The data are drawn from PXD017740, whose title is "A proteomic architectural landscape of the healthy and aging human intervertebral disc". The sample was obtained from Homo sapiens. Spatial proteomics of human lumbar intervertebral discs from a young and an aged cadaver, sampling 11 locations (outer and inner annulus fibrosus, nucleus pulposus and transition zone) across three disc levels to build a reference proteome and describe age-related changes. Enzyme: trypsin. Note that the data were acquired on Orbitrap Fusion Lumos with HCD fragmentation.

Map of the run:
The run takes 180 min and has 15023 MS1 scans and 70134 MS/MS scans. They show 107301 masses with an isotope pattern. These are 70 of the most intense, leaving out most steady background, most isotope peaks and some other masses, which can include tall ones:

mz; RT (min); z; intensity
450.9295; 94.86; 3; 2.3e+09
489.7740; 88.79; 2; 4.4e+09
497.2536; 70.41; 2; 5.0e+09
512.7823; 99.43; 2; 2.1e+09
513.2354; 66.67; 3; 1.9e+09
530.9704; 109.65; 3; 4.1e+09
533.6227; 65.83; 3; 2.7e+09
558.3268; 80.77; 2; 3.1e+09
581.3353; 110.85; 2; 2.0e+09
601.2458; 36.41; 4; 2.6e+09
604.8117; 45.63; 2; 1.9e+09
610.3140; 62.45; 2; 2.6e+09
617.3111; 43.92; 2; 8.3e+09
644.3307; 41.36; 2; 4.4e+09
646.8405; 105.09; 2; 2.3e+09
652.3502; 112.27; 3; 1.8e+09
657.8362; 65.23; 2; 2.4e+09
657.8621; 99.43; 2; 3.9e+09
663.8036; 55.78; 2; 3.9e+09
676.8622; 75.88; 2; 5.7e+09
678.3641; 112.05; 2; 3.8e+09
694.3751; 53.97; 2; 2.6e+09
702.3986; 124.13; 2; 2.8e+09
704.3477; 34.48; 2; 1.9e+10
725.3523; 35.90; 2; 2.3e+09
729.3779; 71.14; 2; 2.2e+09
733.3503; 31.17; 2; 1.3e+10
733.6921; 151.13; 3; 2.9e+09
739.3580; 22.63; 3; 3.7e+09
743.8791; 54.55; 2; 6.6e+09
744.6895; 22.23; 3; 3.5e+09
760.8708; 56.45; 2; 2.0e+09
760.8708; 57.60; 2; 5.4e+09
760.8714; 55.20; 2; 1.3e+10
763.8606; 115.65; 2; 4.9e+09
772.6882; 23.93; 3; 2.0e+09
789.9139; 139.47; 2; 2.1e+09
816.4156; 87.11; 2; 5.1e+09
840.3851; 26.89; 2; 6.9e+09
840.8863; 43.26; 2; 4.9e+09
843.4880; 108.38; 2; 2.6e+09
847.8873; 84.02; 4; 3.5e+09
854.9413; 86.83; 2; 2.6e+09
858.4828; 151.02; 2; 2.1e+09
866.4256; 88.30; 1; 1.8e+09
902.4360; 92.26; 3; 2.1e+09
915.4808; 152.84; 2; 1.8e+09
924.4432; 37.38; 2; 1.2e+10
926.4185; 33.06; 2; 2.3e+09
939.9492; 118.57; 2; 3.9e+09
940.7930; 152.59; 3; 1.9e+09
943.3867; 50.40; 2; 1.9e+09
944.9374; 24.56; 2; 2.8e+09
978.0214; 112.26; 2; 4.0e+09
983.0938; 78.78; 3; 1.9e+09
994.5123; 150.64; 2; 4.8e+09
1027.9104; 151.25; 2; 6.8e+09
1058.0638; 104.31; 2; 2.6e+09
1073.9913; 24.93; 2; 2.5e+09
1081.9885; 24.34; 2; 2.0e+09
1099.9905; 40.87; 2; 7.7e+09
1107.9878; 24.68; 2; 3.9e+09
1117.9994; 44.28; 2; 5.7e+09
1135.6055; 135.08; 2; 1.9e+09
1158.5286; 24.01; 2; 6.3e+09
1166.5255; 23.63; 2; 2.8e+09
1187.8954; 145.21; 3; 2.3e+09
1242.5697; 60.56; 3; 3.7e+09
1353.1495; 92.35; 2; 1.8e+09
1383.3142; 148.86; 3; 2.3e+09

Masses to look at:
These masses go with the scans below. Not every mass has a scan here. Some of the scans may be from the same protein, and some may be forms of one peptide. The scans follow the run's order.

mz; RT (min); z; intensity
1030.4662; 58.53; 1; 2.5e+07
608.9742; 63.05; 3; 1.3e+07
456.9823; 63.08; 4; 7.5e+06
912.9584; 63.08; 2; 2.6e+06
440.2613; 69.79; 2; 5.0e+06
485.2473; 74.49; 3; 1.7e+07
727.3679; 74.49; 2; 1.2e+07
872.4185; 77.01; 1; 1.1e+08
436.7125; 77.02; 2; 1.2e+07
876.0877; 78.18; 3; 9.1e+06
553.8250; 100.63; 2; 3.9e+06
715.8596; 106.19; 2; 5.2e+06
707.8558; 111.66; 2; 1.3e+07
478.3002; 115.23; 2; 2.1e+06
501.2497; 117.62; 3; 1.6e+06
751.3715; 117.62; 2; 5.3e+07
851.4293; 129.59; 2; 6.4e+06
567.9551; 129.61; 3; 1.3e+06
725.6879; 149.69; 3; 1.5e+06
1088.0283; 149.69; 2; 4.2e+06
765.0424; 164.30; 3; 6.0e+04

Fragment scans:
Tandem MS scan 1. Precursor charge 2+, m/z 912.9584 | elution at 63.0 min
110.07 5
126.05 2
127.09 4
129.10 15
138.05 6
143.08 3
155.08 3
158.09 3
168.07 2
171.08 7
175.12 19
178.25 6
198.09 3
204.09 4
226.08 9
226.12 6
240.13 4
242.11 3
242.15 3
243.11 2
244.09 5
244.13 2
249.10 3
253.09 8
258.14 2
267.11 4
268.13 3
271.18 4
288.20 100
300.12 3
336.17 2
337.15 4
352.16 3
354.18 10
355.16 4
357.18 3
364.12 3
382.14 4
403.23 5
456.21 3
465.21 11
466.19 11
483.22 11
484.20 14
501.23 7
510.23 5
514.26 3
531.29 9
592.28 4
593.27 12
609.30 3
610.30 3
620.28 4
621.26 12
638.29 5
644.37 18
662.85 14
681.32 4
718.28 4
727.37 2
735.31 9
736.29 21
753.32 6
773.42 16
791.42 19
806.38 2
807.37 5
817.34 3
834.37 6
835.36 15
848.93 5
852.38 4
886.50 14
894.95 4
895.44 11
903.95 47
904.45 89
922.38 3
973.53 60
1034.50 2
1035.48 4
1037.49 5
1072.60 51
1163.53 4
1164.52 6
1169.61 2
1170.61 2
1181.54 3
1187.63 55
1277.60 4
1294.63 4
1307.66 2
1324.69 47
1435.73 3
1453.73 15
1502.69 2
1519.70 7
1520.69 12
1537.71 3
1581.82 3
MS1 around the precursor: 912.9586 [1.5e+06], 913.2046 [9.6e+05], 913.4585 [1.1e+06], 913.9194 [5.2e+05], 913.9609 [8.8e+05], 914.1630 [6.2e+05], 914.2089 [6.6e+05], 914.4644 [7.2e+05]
Leading candidate: QDKEHDVSLEIQDLR (0.99)
Source protein: Hyaluronan and proteoglycan link protein 3 (HAPLN3, Q96S86)
Assigned peaks: y2 at 288.20 | parent-NH3²⁺ at 904.45 | y8 at 973.53 | y10 at 1187.63 | y9 at 1072.60 | y11 at 1324.69 | parent-H2O²⁺ at 903.95 | b6-NH3 at 736.29 | y1 at 175.12 | y13²⁺ at 791.42 | y5 at 644.37 | y6 at 773.42 | b7-NH3 at 835.36 | y12 at 1453.73 | b4-NH3 at 484.20 | y11²⁺ at 662.85 | y7 at 886.50 | b5-NH3 at 621.26 | b13-NH3 at 1520.69 | b4-H2O at 483.22 | b3-H2O at 354.18 | y4 at 531.29 | b2-H2O at 226.08 | b6-H2O at 735.31 | internal HD at 253.09 | b13-H2O at 1519.70 | b4 at 501.23 | b10-NH3 at 1164.52 | b7-H2O at 834.37 | b6 at 753.32 | y3 at 403.23 | imm H at 110.07 | y14²⁺ at 848.93 | b2 at 244.09 | internal DKEH at 510.23 | b5 at 638.29 | b5-H2O at 620.28 | internal EH at 267.11 | internal EHD at 382.14 | y2-NH3 at 271.18 | b11-NH3 at 1277.60 | b11 at 1294.63 | b7 at 852.38 | b10-H2O at 1163.53 | b3-NH3 at 355.16 | b9-NH3 at 1035.48 | internal KE-H2O at 240.13 | b8-NH3 at 922.38 | internal HDV at 352.16 | b13 at 1537.71 | y13 at 1581.82 | y1-NH3 at 158.09 | b10 at 1181.54 | internal IQD at 357.18 | internal EH-H2O at 249.10 | y4-NH3 at 514.26 | internal IQ at 242.15 | a5 at 610.30 | internal EHD-H2O at 364.12 | y11-NH3 at 1307.66 | internal DK at 244.13 | y10-NH3 at 1170.61 | b9-H2O at 1034.50 | y12²⁺ at 727.37 | internal KE at 258.14 | y10-H2O at 1169.61

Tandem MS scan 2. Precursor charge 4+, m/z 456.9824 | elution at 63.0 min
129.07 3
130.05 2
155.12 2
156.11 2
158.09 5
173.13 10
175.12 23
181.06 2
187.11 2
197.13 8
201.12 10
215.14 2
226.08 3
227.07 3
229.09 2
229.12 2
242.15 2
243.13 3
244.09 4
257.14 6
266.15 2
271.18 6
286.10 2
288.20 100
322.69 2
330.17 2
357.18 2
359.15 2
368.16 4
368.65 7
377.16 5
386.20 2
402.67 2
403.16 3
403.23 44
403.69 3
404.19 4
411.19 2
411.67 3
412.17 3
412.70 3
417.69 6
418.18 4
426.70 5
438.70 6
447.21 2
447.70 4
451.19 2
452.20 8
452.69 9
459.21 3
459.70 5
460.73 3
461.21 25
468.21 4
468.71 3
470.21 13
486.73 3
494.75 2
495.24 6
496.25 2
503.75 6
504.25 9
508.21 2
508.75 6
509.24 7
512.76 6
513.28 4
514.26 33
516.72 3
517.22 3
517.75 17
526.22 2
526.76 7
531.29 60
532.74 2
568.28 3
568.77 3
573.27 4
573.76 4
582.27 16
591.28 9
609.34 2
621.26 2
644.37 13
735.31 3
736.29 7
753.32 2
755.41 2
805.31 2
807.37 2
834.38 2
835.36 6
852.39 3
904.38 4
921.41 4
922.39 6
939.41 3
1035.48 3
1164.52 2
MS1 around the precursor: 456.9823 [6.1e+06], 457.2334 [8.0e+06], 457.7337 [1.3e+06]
Same neutral mass as scan 1, at another charge and at about the same time. Shared peaks include that scan's b2, b6, b7, y1, y2, y3, y4 and y5.
Leading candidate: QDKEHDVSLEIQDLR (0.99)
Source protein: Hyaluronan and proteoglycan link protein 3 (HAPLN3, Q96S86)
Assigned peaks: y2 at 288.20 | y4 at 531.29 | y3 at 403.23 | y4-NH3 at 514.26 | b8-H2O²⁺ at 461.21 | y1 at 175.12 | b9-H2O²⁺ at 517.75 | b10-H2O²⁺ at 582.27 | y5 at 644.37 | b8²⁺ at 470.21 | internal SL at 201.12 | internal SL-CO at 173.13 | b10²⁺ at 591.28 | b6-NH3²⁺ at 368.65 | b9²⁺ at 526.76 | b6-NH3 at 736.29 | y4-H2O²⁺ at 257.14 | b7-NH3 at 835.36 | y2-NH3 at 271.18 | b8-NH3 at 922.39 | b7-H2O²⁺ at 417.69 | y1-NH3 at 158.09 | b6²⁺ at 377.16 | b7²⁺ at 426.70 | y4-H2O at 513.28 | b2 at 244.09 | b7-NH3²⁺ at 418.18 | b6-H2O²⁺ at 368.16 | b8-H2O at 921.41 | b2-H2O at 226.08 | b2-NH3 at 227.07 | internal LE at 243.13 | b6-H2O at 735.31 | b9-NH3 at 1035.48 | b7 at 852.39 | b8 at 939.41 | internal VS at 187.11 | b7-H2O at 834.38 | b5-NH3 at 621.26 | y5²⁺ at 322.69 | b6 at 753.32 | b10-NH3 at 1164.52 | internal SLE at 330.17 | y6-H2O at 755.41 | y3-NH3 at 386.20 | internal IQD at 357.18 | internal LE-CO at 215.14 | y4²⁺ at 266.15 | internal DL at 229.12 | internal IQ at 242.15

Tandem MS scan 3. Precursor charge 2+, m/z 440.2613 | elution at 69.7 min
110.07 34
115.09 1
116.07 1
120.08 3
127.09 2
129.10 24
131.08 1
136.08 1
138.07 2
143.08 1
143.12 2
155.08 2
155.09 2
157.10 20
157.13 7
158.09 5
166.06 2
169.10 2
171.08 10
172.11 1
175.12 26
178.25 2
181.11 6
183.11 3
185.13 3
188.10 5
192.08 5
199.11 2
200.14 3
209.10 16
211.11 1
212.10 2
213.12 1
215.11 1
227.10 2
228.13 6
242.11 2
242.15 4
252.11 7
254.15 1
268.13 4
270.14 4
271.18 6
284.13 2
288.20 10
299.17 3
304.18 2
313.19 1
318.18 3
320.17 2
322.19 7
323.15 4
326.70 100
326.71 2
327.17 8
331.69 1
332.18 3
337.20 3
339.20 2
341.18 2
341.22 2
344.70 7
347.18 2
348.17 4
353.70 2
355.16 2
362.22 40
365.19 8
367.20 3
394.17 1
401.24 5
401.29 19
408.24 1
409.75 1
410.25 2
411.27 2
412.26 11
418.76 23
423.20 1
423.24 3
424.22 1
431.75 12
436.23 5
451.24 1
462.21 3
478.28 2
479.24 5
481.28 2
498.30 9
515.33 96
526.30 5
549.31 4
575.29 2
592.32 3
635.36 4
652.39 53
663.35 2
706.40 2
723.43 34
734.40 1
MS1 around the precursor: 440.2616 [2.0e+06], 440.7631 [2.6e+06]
Leading candidate: HLNNLLR (0.85)
Source protein: C3 and PZP-like alpha-2-macroglobulin domain-containing protein 8 (CPAMD8, Q8IZJ3)
Assigned peaks: y4 at 515.33 | imm H at 110.07 | y1 at 175.12 | y3 at 401.29 | parent-NH3²⁺ at 431.75 | y2 at 288.20 | y4-NH3 at 498.30 | b3 at 365.19 | y2-NH3 at 271.18 | b4 at 479.24 | y1-NH3 at 158.09 | b3-NH3 at 348.17 | b4-NH3 at 462.21 | a3 at 337.20 | b5 at 592.32 | b3-H2O at 347.18 | internal NLL at 341.22 | b5-NH3 at 575.29 | a4 at 451.24

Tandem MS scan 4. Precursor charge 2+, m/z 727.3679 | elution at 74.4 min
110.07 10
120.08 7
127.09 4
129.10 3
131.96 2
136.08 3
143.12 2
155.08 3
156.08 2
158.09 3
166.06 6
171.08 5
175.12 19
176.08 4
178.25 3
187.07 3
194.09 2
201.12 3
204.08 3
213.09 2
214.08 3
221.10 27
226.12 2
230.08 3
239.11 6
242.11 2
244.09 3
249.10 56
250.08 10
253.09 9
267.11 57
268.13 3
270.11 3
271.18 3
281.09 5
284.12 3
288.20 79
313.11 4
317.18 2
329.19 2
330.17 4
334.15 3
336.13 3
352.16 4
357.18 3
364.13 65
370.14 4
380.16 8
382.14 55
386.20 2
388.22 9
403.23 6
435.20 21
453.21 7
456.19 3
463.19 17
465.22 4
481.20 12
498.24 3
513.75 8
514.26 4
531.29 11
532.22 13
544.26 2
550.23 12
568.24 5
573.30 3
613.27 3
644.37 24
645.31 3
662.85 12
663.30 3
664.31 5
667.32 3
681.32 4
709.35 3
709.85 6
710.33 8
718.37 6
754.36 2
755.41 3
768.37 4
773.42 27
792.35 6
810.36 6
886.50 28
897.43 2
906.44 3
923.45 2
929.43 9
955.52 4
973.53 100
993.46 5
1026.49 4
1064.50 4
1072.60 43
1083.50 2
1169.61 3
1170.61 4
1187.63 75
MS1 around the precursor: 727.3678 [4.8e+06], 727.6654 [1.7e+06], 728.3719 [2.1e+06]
Compared with scan 2, this peptide measures about 371.18 Da lighter. Shared peaks include scan 2's y1, y2, y3, y4 and y5. Moved by the same mass: that scan's b6 to 382.14 (b3 here), b7 to 481.20 (b4 here), b8 to 568.24 (b5 here).
Leading candidate: EHDVSLEIQDLR (0.99)
Source protein: Hyaluronan and proteoglycan link protein 3 (HAPLN3, Q96S86)
Assigned peaks: y8 at 973.53 | y2 at 288.20 | y10 at 1187.63 | b3-H2O at 364.13 | b2 at 267.11 | b2-H2O at 249.10 | b3 at 382.14 | y9 at 1072.60 | y7 at 886.50 | y6 at 773.42 | y5 at 644.37 | y1 at 175.12 | b4-H2O at 463.19 | b5-H2O at 550.23 | y11²⁺ at 662.85 | b4 at 481.20 | y4 at 531.29 | imm H at 110.07 | internal HD at 253.09 | a4 at 453.21 | b7-H2O at 792.35 | a2 at 239.11 | y3 at 403.23 | b7 at 810.36 | parent-H2O²⁺ at 718.37 | b5 at 568.24 | y8-H2O at 955.52 | b6 at 681.32 | internal HDV at 352.16 | y10-NH3 at 1170.61 | internal SLE at 330.17 | y2-NH3 at 271.18 | internal IQD at 357.18 | y1-NH3 at 158.09 | b6-H2O at 663.30 | y6-H2O at 755.41 | y10-H2O at 1169.61 | internal QD at 244.09 | internal SL at 201.12 | y3-NH3 at 386.20 | b8 at 923.45

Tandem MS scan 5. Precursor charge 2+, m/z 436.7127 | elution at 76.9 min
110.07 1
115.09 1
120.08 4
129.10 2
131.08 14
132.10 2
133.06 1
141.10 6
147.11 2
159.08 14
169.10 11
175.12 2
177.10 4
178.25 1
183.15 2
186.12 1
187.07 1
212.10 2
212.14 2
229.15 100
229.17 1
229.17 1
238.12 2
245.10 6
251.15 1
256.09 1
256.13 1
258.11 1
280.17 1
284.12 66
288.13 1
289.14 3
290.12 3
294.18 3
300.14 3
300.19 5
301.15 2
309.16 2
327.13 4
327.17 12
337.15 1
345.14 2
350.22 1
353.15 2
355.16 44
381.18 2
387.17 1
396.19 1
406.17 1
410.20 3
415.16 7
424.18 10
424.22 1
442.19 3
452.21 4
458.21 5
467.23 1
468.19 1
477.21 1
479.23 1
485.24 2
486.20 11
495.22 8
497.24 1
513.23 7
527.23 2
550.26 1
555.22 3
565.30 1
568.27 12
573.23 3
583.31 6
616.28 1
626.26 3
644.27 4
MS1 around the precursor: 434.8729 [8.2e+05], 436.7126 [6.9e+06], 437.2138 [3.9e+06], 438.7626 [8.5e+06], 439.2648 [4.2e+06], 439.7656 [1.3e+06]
Leading candidate: SAMPADAPL (0.99)
Source protein: Fibromodulin (FMOD, Q06828)
Assigned peaks: y2 at 229.15 | internal PAD at 284.12 | internal PADA at 355.16 | a2 at 131.08 | b2 at 159.08 | internal MPAD at 415.16 | y6 at 583.31 | y3 at 300.19 | b5 at 458.21 | b7 at 644.27 | internal PADAP at 452.21 | b6-H2O at 555.22 | b6 at 573.23 | b3 at 290.12 | internal AMP at 300.14 | b7-H2O at 626.26 | y1 at 132.10 | internal ADA at 258.11 | b4 at 387.17 | a7 at 616.28 | y6-H2O at 565.30

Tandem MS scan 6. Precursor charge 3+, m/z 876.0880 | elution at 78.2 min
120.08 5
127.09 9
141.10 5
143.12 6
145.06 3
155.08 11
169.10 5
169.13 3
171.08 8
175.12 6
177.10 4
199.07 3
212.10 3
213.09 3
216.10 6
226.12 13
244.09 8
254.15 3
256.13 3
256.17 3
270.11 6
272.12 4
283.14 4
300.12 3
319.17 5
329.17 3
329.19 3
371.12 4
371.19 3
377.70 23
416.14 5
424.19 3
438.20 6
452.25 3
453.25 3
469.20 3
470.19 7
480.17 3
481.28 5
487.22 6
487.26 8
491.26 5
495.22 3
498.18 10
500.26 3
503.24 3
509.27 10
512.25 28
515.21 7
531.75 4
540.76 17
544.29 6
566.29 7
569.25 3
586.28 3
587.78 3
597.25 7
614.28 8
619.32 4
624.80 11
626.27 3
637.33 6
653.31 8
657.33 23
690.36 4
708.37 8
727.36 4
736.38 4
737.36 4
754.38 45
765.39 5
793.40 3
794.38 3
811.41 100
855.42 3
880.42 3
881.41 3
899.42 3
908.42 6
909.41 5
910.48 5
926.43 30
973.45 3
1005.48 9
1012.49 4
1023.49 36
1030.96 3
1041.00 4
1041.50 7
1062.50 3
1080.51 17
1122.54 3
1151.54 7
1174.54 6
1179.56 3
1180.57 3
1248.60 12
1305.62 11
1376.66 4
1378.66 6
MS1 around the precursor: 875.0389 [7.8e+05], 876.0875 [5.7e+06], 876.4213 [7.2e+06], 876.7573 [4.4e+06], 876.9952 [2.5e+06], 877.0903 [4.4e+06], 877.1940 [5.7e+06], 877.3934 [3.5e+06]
Leading candidate: unassigned

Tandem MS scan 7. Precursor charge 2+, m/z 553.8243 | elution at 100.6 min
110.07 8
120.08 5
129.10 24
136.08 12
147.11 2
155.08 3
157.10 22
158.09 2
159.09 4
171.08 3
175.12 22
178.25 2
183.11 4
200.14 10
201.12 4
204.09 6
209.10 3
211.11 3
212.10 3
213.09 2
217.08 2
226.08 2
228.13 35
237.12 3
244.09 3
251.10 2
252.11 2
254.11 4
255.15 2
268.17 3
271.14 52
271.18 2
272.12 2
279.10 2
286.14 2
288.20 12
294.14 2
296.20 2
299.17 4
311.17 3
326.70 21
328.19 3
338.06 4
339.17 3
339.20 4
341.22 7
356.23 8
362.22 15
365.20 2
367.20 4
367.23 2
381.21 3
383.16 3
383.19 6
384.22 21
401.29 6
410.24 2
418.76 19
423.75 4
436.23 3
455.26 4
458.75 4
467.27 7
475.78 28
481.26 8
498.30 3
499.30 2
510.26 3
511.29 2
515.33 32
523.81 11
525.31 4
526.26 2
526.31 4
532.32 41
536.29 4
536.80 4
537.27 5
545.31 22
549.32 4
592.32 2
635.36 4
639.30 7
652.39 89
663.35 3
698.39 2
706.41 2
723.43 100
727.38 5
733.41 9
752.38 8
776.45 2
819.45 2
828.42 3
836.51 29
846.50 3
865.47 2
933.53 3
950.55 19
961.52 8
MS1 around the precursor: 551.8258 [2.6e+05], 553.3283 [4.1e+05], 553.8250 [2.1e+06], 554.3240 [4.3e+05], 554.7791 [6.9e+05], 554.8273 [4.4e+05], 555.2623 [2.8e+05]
Against scan 3, the neutral mass is about 227.13 Da heavier. Recurring here: that scan's y1, y2, y3 and y4. Moved by the same mass: that scan's b3 to 592.32 (b5 here), b5 to 819.45 (b7 here).
Leading candidate: LNHLNNLLR (0.99)
Source protein: C3 and PZP-like alpha-2-macroglobulin domain-containing protein 8 (CPAMD8, Q8IZJ3)
Assigned peaks: b2 at 228.13 | y4 at 515.33 | parent-NH3²⁺ at 545.31 | y1 at 175.12 | y2 at 288.20 | a2 at 200.14 | imm H at 110.07 | y3 at 401.29 | b2-NH3 at 211.11 | y4-NH3 at 498.30 | b5 at 592.32 | b7 at 819.45 | y2-NH3 at 271.18 | y1-NH3 at 158.09 | b3 at 365.20

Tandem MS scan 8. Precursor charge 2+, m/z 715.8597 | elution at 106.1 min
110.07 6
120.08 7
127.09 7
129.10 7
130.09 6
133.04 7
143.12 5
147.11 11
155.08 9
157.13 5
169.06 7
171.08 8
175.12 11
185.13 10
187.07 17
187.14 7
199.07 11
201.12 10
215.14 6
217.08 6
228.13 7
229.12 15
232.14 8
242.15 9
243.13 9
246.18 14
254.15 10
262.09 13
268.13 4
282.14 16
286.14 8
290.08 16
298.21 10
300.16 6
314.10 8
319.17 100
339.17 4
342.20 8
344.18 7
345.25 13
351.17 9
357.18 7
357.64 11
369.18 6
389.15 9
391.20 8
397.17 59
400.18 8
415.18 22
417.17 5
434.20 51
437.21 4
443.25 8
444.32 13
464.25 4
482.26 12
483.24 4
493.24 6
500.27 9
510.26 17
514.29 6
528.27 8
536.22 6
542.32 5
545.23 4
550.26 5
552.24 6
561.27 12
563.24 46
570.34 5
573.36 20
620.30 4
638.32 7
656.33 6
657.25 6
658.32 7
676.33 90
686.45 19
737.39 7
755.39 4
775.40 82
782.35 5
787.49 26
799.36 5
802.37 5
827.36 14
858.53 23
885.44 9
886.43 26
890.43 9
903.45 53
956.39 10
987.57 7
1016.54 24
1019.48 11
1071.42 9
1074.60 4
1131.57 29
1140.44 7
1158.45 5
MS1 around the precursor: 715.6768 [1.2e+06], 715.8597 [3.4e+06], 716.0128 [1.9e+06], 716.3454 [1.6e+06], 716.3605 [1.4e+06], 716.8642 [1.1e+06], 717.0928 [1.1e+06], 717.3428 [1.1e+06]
Leading candidate: EGLDLQVLEDSGR (0.99)
Source protein: Calsyntenin-1 (CLSTN1, O94985)
Assigned peaks: y3 at 319.17 | y6 at 676.33 | y7 at 775.40 | b4-H2O at 397.17 | y8 at 903.45 | y4 at 434.20 | y5 at 563.24 | y10 at 1131.57 | y8-NH3 at 886.43 | y9 at 1016.54 | b4 at 415.18 | b2 at 187.07 | b5-H2O at 510.26 | b3-H2O at 282.14 | internal LD at 229.12 | y1 at 175.12 | internal LD-CO at 201.12 | a5 at 500.27 | internal LE at 243.13 | internal LQ at 242.15 | y8-H2O at 885.44 | y2 at 232.14 | internal LDL at 342.20 | b5 at 528.27 | internal GLD at 286.14 | y6-H2O at 658.32 | internal DLQ at 357.18 | b7-H2O at 737.39 | internal QV at 228.13 | b6-H2O at 638.32 | b2-H2O at 169.06 | internal LE-CO at 215.14 | b6 at 656.33 | b3 at 300.16 | y4-NH3 at 417.17 | y5-H2O at 545.23 | b7 at 755.39

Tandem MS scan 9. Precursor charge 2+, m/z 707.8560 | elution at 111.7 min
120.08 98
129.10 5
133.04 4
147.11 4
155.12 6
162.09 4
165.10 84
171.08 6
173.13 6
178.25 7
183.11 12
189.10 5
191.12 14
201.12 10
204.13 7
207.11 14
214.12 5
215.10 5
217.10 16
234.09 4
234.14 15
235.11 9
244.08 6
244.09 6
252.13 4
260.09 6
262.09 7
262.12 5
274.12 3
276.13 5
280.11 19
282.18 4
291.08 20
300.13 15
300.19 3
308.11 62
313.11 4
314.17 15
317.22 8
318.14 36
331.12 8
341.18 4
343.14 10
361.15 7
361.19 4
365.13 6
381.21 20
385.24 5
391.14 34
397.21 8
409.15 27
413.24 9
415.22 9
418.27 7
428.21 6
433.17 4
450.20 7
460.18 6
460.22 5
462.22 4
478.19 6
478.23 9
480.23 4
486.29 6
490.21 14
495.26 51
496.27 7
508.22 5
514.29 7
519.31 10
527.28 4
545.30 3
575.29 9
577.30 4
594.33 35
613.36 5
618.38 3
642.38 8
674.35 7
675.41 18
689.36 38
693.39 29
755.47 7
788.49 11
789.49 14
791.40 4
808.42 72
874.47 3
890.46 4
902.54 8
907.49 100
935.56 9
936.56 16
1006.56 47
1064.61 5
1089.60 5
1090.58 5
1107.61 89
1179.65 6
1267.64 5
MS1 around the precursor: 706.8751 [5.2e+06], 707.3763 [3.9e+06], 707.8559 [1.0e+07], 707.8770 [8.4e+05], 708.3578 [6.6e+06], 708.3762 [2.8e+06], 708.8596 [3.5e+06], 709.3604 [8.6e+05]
Leading candidate: FC[Carbamidomethyl]TVVDVVNFSK (0.99)
Source protein: Fibromodulin (FMOD, Q06828)
Assigned peaks: y8 at 907.49 | imm F at 120.08 | y10 at 1107.61 | y7 at 808.42 | b2 at 308.11 | y4 at 495.26 | y9 at 1006.56 | y5 at 594.33 | b3-H2O at 391.14 | y6 at 693.39 | b3 at 409.15 | y3 at 381.21 | a2 at 280.11 | internal FS-H2O at 217.10 | y2 at 234.14 | internal VVD at 314.17 | b4-H2O at 490.21 | internal FS-CO at 207.11 | internal TV-H2O at 183.11 | internal TV at 201.12 | internal C[Carbamidomethyl]TV-H2O at 343.14 | internal TVVD at 415.22 | internal VVDV at 413.24 | internal FS at 235.11 | y4-NH3 at 478.23 | internal C[Carbamidomethyl]T at 262.09 | internal C[Carbamidomethyl]TV at 361.15 | internal TV-CO at 173.13 | internal C[Carbamidomethyl]T-H2O at 244.08 | internal DVVN at 428.21 | y1-H2O at 129.10 | internal VN at 214.12 | y11 at 1267.64 | internal C[Carbamidomethyl]TVV at 460.22 | internal NF at 262.12 | y10-NH3 at 1090.58 | y10-H2O at 1089.60 | b4 at 508.22 | internal VD at 215.10 | y1 at 147.11 | internal VNF at 361.19 | imm C(cam) at 133.04 | internal C[Carbamidomethyl]T-CO at 234.09 | a4 at 480.23 | y7-NH3 at 791.40 | y8-NH3 at 890.46 | internal TVV-H2O at 282.18 | y5-NH3 at 577.30 | y10-H2O²⁺ at 545.30 | internal TVV at 300.19

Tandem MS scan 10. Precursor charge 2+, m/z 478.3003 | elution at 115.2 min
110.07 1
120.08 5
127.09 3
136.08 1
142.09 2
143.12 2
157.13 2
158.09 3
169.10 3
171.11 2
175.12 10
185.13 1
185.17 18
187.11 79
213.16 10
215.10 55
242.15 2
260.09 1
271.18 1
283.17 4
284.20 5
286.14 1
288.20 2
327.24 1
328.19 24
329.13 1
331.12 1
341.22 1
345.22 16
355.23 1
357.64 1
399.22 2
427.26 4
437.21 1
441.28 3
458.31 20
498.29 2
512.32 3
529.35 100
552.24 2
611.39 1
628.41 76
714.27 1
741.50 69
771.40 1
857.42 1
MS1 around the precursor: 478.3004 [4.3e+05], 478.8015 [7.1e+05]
Leading candidate: DVLVAIGLR (0.99)
Source protein: Hyaluronan and proteoglycan link protein 3 (HAPLN3, Q96S86)
Assigned peaks: y5 at 529.35 | a2 at 187.11 | y6 at 628.41 | y7 at 741.50 | b2 at 215.10 | b3 at 328.19 | y4 at 458.31 | internal VL-CO at 185.17 | y3 at 345.22 | y1 at 175.12 | internal VL at 213.16 | internal LVA at 284.20 | b4 at 427.26 | y4-NH3 at 441.28 | y5-NH3 at 512.32 | y1-NH3 at 158.09 | internal VA at 171.11 | y2 at 288.20 | internal VA-CO at 143.12 | internal AI-CO at 157.13 | internal AIG at 242.15 | b5 at 498.29 | y2-NH3 at 271.18 | internal VAIG at 341.22 | internal AI at 185.13 | internal AIGL at 355.23

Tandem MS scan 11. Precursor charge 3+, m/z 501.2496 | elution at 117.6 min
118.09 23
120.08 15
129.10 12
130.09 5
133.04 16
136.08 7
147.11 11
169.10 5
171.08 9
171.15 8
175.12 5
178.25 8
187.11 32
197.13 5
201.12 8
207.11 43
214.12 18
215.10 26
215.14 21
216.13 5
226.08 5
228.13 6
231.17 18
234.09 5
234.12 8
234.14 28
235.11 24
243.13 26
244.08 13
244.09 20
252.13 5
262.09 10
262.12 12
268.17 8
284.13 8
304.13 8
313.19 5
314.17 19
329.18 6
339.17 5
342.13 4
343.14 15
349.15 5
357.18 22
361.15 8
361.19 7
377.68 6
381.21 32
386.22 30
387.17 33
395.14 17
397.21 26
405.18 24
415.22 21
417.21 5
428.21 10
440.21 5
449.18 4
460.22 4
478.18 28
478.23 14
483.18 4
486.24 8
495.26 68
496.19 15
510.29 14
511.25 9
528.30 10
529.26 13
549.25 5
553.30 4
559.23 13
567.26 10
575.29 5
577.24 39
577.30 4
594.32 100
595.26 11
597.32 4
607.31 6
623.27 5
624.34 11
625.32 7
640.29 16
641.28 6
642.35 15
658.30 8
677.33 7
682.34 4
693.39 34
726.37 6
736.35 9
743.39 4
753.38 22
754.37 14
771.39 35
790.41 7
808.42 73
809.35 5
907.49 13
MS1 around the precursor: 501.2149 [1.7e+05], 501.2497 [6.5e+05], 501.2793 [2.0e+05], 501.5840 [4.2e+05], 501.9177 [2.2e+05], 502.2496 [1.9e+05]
Compared with scan 9, this peptide measures about 87.03 Da heavier. Recurring here: scan 9's y1, y2, y3, y4, y5, y6, y7 and y8. Shifted by that mass: scan 9's b2 to 395.14 (b3 here), b3 to 496.19 (b4 here), b4 to 595.26 (b5 here).
Leading candidate: SFC[Carbamidomethyl]TVVDVVNFSK (0.99)
Source protein: Fibromodulin (FMOD, Q06828)
Assigned peaks: y5 at 594.32 | y7 at 808.42 | y4 at 495.26 | a2 at 207.11 | b5-H2O at 577.24 | y6 at 693.39 | y3 at 381.21 | internal VD-CO at 187.11 | b4-H2O at 478.18 | y2 at 234.14 | internal VD at 215.10 | b2 at 235.11 | internal TVVD at 415.22 | internal VVD at 314.17 | internal VN at 214.12 | b3 at 395.14 | imm C(cam) at 133.04 | imm F at 120.08 | b4 at 496.19 | internal C[Carbamidomethyl]TV-H2O at 343.14 | y4-NH3 at 478.23 | internal C[Carbamidomethyl]T-H2O at 244.08 | y8 at 907.49 | internal NF at 262.12 | y1-H2O at 129.10 | b5 at 595.26 | y1 at 147.11 | internal DVVN at 428.21 | internal C[Carbamidomethyl]T at 262.09 | a5 at 567.26 | internal TV at 201.12 | internal NF-CO at 234.12 | internal C[Carbamidomethyl]TV at 361.15 | y7-H2O at 790.41 | internal VNF at 361.19 | y1-NH3 at 130.09 | internal VVN at 313.19 | b7 at 809.35 | internal C[Carbamidomethyl]T-CO at 234.09 | internal NFS at 349.15 | y2-H2O at 216.13 | internal C[Carbamidomethyl]TVV at 460.22 | y5-NH3 at 577.30

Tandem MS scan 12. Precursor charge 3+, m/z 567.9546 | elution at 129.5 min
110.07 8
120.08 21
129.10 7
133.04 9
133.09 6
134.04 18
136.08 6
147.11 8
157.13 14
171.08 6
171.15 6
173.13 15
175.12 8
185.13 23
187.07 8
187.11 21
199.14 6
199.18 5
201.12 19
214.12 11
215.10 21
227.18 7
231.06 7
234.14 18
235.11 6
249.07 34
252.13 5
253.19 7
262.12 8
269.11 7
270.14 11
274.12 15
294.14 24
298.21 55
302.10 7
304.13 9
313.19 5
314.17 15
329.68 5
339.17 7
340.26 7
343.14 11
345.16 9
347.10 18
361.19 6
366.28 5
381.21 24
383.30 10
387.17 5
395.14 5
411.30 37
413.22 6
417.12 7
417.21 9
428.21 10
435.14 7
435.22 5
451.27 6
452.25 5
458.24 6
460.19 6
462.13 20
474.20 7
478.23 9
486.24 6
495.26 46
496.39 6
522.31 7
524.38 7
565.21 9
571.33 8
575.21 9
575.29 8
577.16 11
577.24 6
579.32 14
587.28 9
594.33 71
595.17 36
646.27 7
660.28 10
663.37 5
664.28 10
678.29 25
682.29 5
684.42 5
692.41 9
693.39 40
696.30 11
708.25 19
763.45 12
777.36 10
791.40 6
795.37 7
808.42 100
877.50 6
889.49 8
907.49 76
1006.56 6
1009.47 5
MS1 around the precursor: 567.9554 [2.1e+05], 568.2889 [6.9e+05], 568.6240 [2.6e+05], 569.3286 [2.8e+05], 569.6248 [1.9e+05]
Against scan 11, the neutral mass is about 200.12 Da heavier. Recurring here: scan 11's y1, y2, y3, y4, y5, y6, y7 and y8. Moved by the same mass: scan 11's b2 to 435.22 (b4 here), b4 to 696.30 (b6 here), b5 to 795.37 (b7 here), b7 to 1009.47 (b9 here).
Leading candidate: ISSFC[Carbamidomethyl]TVVDVVNFSK (0.99)
Source protein: Fibromodulin (FMOD, Q06828)
Assigned peaks: y7 at 808.42 | y8 at 907.49 | y5 at 594.33 | y4 at 495.26 | y6 at 693.39 | b6-H2O at 678.29 | y3 at 381.21 | imm F at 120.08 | internal VD-CO at 187.11 | internal VD at 215.10 | b2 at 201.12 | y2 at 234.14 | internal VVD at 314.17 | a2 at 173.13 | internal VN at 214.12 | b3-H2O at 270.14 | b6 at 696.30 | internal DVVN at 428.21 | b7-H2O at 777.36 | y4-NH3 at 478.23 | imm C(cam) at 133.04 | b4-H2O at 417.21 | y1 at 147.11 | internal NF at 262.12 | y8-H2O at 889.49 | y1-H2O at 129.10 | b7 at 795.37 | b5-H2O at 577.24 | internal SF at 235.11 | internal VV-CO at 171.15 | y9 at 1006.56 | internal VNF at 361.19 | y7-NH3 at 791.40 | internal VV at 199.14 | internal SFC[Carbamidomethyl] at 395.14 | internal VVN at 313.19 | b9 at 1009.47 | b4 at 435.22

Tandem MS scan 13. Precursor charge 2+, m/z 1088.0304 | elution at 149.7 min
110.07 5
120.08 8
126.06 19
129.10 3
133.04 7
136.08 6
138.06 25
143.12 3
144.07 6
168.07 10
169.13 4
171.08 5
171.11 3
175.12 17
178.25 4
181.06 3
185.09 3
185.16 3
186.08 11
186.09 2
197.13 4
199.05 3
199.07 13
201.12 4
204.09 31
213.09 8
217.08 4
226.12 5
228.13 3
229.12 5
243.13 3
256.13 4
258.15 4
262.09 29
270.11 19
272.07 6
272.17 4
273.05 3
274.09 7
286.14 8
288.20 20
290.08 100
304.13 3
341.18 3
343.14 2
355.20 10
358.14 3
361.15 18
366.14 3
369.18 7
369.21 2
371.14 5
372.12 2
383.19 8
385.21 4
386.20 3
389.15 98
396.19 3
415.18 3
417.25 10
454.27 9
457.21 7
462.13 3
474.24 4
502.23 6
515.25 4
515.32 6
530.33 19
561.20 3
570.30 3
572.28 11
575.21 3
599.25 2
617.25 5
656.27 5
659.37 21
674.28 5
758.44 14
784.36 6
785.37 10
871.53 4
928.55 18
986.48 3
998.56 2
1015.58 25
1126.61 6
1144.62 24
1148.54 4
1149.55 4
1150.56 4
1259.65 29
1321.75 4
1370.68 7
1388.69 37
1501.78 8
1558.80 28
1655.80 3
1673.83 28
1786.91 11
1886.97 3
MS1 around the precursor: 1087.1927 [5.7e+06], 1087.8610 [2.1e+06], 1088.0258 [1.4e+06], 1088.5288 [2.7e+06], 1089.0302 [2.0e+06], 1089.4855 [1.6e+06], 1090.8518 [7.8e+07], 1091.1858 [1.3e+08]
Leading candidate: C[Carbamidomethyl]EVIDGLEDESGLVELELR (0.99)
Source protein: Hyaluronan and proteoglycan link protein 3 (HAPLN3, Q96S86)
Assigned peaks: b2 at 290.08 | b3 at 389.15 | y12 at 1388.69 | y11 at 1259.65 | a2 at 262.09 | y14 at 1558.80 | y15 at 1673.83 | y9 at 1015.58 | y10 at 1144.62 | y5 at 659.37 | y2 at 288.20 | y4 at 530.33 | a3 at 361.15 | y8 at 928.55 | y1 at 175.12 | y6 at 758.44 | internal ES-H2O at 199.07 | y16 at 1786.91 | y3 at 417.25 | internal IDG at 286.14 | y13 at 1501.78 | a1 at 133.04 | y12-H2O at 1370.68 | y10-H2O at 1126.61 | b4 at 502.23 | b2-H2O at 272.07 | b3-H2O at 371.14 | b6 at 674.28 | internal EV at 229.12 | b5 at 617.25 | b6-H2O at 656.27 | internal SGL at 258.15 | y7 at 871.53 | a4 at 474.24 | internal EV-CO at 201.12 | internal ES at 217.08 | internal VIDG at 385.21 | y15-H2O at 1655.80 | internal LE at 243.13 | internal DGLE at 415.18 | internal GL at 171.11 | internal GL-CO at 143.12 | b5-H2O at 599.25

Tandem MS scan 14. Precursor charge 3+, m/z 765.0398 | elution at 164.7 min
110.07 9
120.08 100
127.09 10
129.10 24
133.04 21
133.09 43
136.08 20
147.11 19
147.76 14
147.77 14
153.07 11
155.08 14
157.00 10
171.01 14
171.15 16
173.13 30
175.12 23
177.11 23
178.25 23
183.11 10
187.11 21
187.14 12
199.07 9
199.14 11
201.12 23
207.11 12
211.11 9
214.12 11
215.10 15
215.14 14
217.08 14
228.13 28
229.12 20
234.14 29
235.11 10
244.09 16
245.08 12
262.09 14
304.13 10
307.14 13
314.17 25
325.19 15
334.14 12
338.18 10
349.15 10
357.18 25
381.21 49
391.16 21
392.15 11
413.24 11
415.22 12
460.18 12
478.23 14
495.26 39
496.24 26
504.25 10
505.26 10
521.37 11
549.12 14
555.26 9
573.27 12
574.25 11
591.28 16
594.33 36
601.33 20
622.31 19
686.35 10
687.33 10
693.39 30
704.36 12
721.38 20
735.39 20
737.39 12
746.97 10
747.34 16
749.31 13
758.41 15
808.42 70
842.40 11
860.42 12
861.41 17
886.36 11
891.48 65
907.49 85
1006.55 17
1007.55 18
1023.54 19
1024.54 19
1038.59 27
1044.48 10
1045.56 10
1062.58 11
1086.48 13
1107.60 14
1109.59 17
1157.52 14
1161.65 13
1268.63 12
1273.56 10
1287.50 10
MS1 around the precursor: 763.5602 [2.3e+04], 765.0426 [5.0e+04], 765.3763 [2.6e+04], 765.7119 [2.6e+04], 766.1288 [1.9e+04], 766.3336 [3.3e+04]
Leading candidate: unassigned

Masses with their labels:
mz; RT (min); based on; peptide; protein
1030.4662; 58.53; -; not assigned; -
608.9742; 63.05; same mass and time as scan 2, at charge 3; QDKEHDVSLEIQDLR; HAPLN3
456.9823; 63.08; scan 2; QDKEHDVSLEIQDLR; HAPLN3
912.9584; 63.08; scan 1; QDKEHDVSLEIQDLR; HAPLN3
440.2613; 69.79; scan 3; HLNNLLR; CPAMD8
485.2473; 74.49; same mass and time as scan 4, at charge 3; EHDVSLEIQDLR; HAPLN3
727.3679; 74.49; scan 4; EHDVSLEIQDLR; HAPLN3
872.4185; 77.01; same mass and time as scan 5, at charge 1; SAMPADAPL; FMOD
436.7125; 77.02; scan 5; SAMPADAPL; FMOD
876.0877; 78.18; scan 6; not assigned; -
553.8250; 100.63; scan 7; LNHLNNLLR; CPAMD8
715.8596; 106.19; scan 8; EGLDLQVLEDSGR; CLSTN1
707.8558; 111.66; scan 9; FC[Carbamidomethyl]TVVDVVNFSK; FMOD
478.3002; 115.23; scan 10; DVLVAIGLR; HAPLN3
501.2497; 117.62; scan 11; SFC[Carbamidomethyl]TVVDVVNFSK; FMOD
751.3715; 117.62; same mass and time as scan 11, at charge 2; SFC[Carbamidomethyl]TVVDVVNFSK; FMOD
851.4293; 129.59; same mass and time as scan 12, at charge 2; ISSFC[Carbamidomethyl]TVVDVVNFSK; FMOD
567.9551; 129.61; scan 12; ISSFC[Carbamidomethyl]TVVDVVNFSK; FMOD
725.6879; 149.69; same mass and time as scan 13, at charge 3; C[Carbamidomethyl]EVIDGLEDESGLVELELR; HAPLN3
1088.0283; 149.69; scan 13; C[Carbamidomethyl]EVIDGLEDESGLVELELR; HAPLN3
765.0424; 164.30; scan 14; not assigned; -

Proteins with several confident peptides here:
- Scans 1, 2, 4, 10 and 13: 4 peptides of Hyaluronan and proteoglycan link protein 3 (HAPLN3, Q96S86). These scans cover residues 100-108, 123-137 and 146-164 of its 360 residues.
- Scans 3 and 7: 2 peptides of C3 and PZP-like alpha-2-macroglobulin domain-containing protein 8 (CPAMD8, Q8IZJ3). These scans cover residues 1131-1139 of its 1885 residues.
- Scans 5, 9, 11 and 12: 4 peptides of Fibromodulin (FMOD, Q06828). These scans cover residues 330-344 and 358-366 of its 376 residues.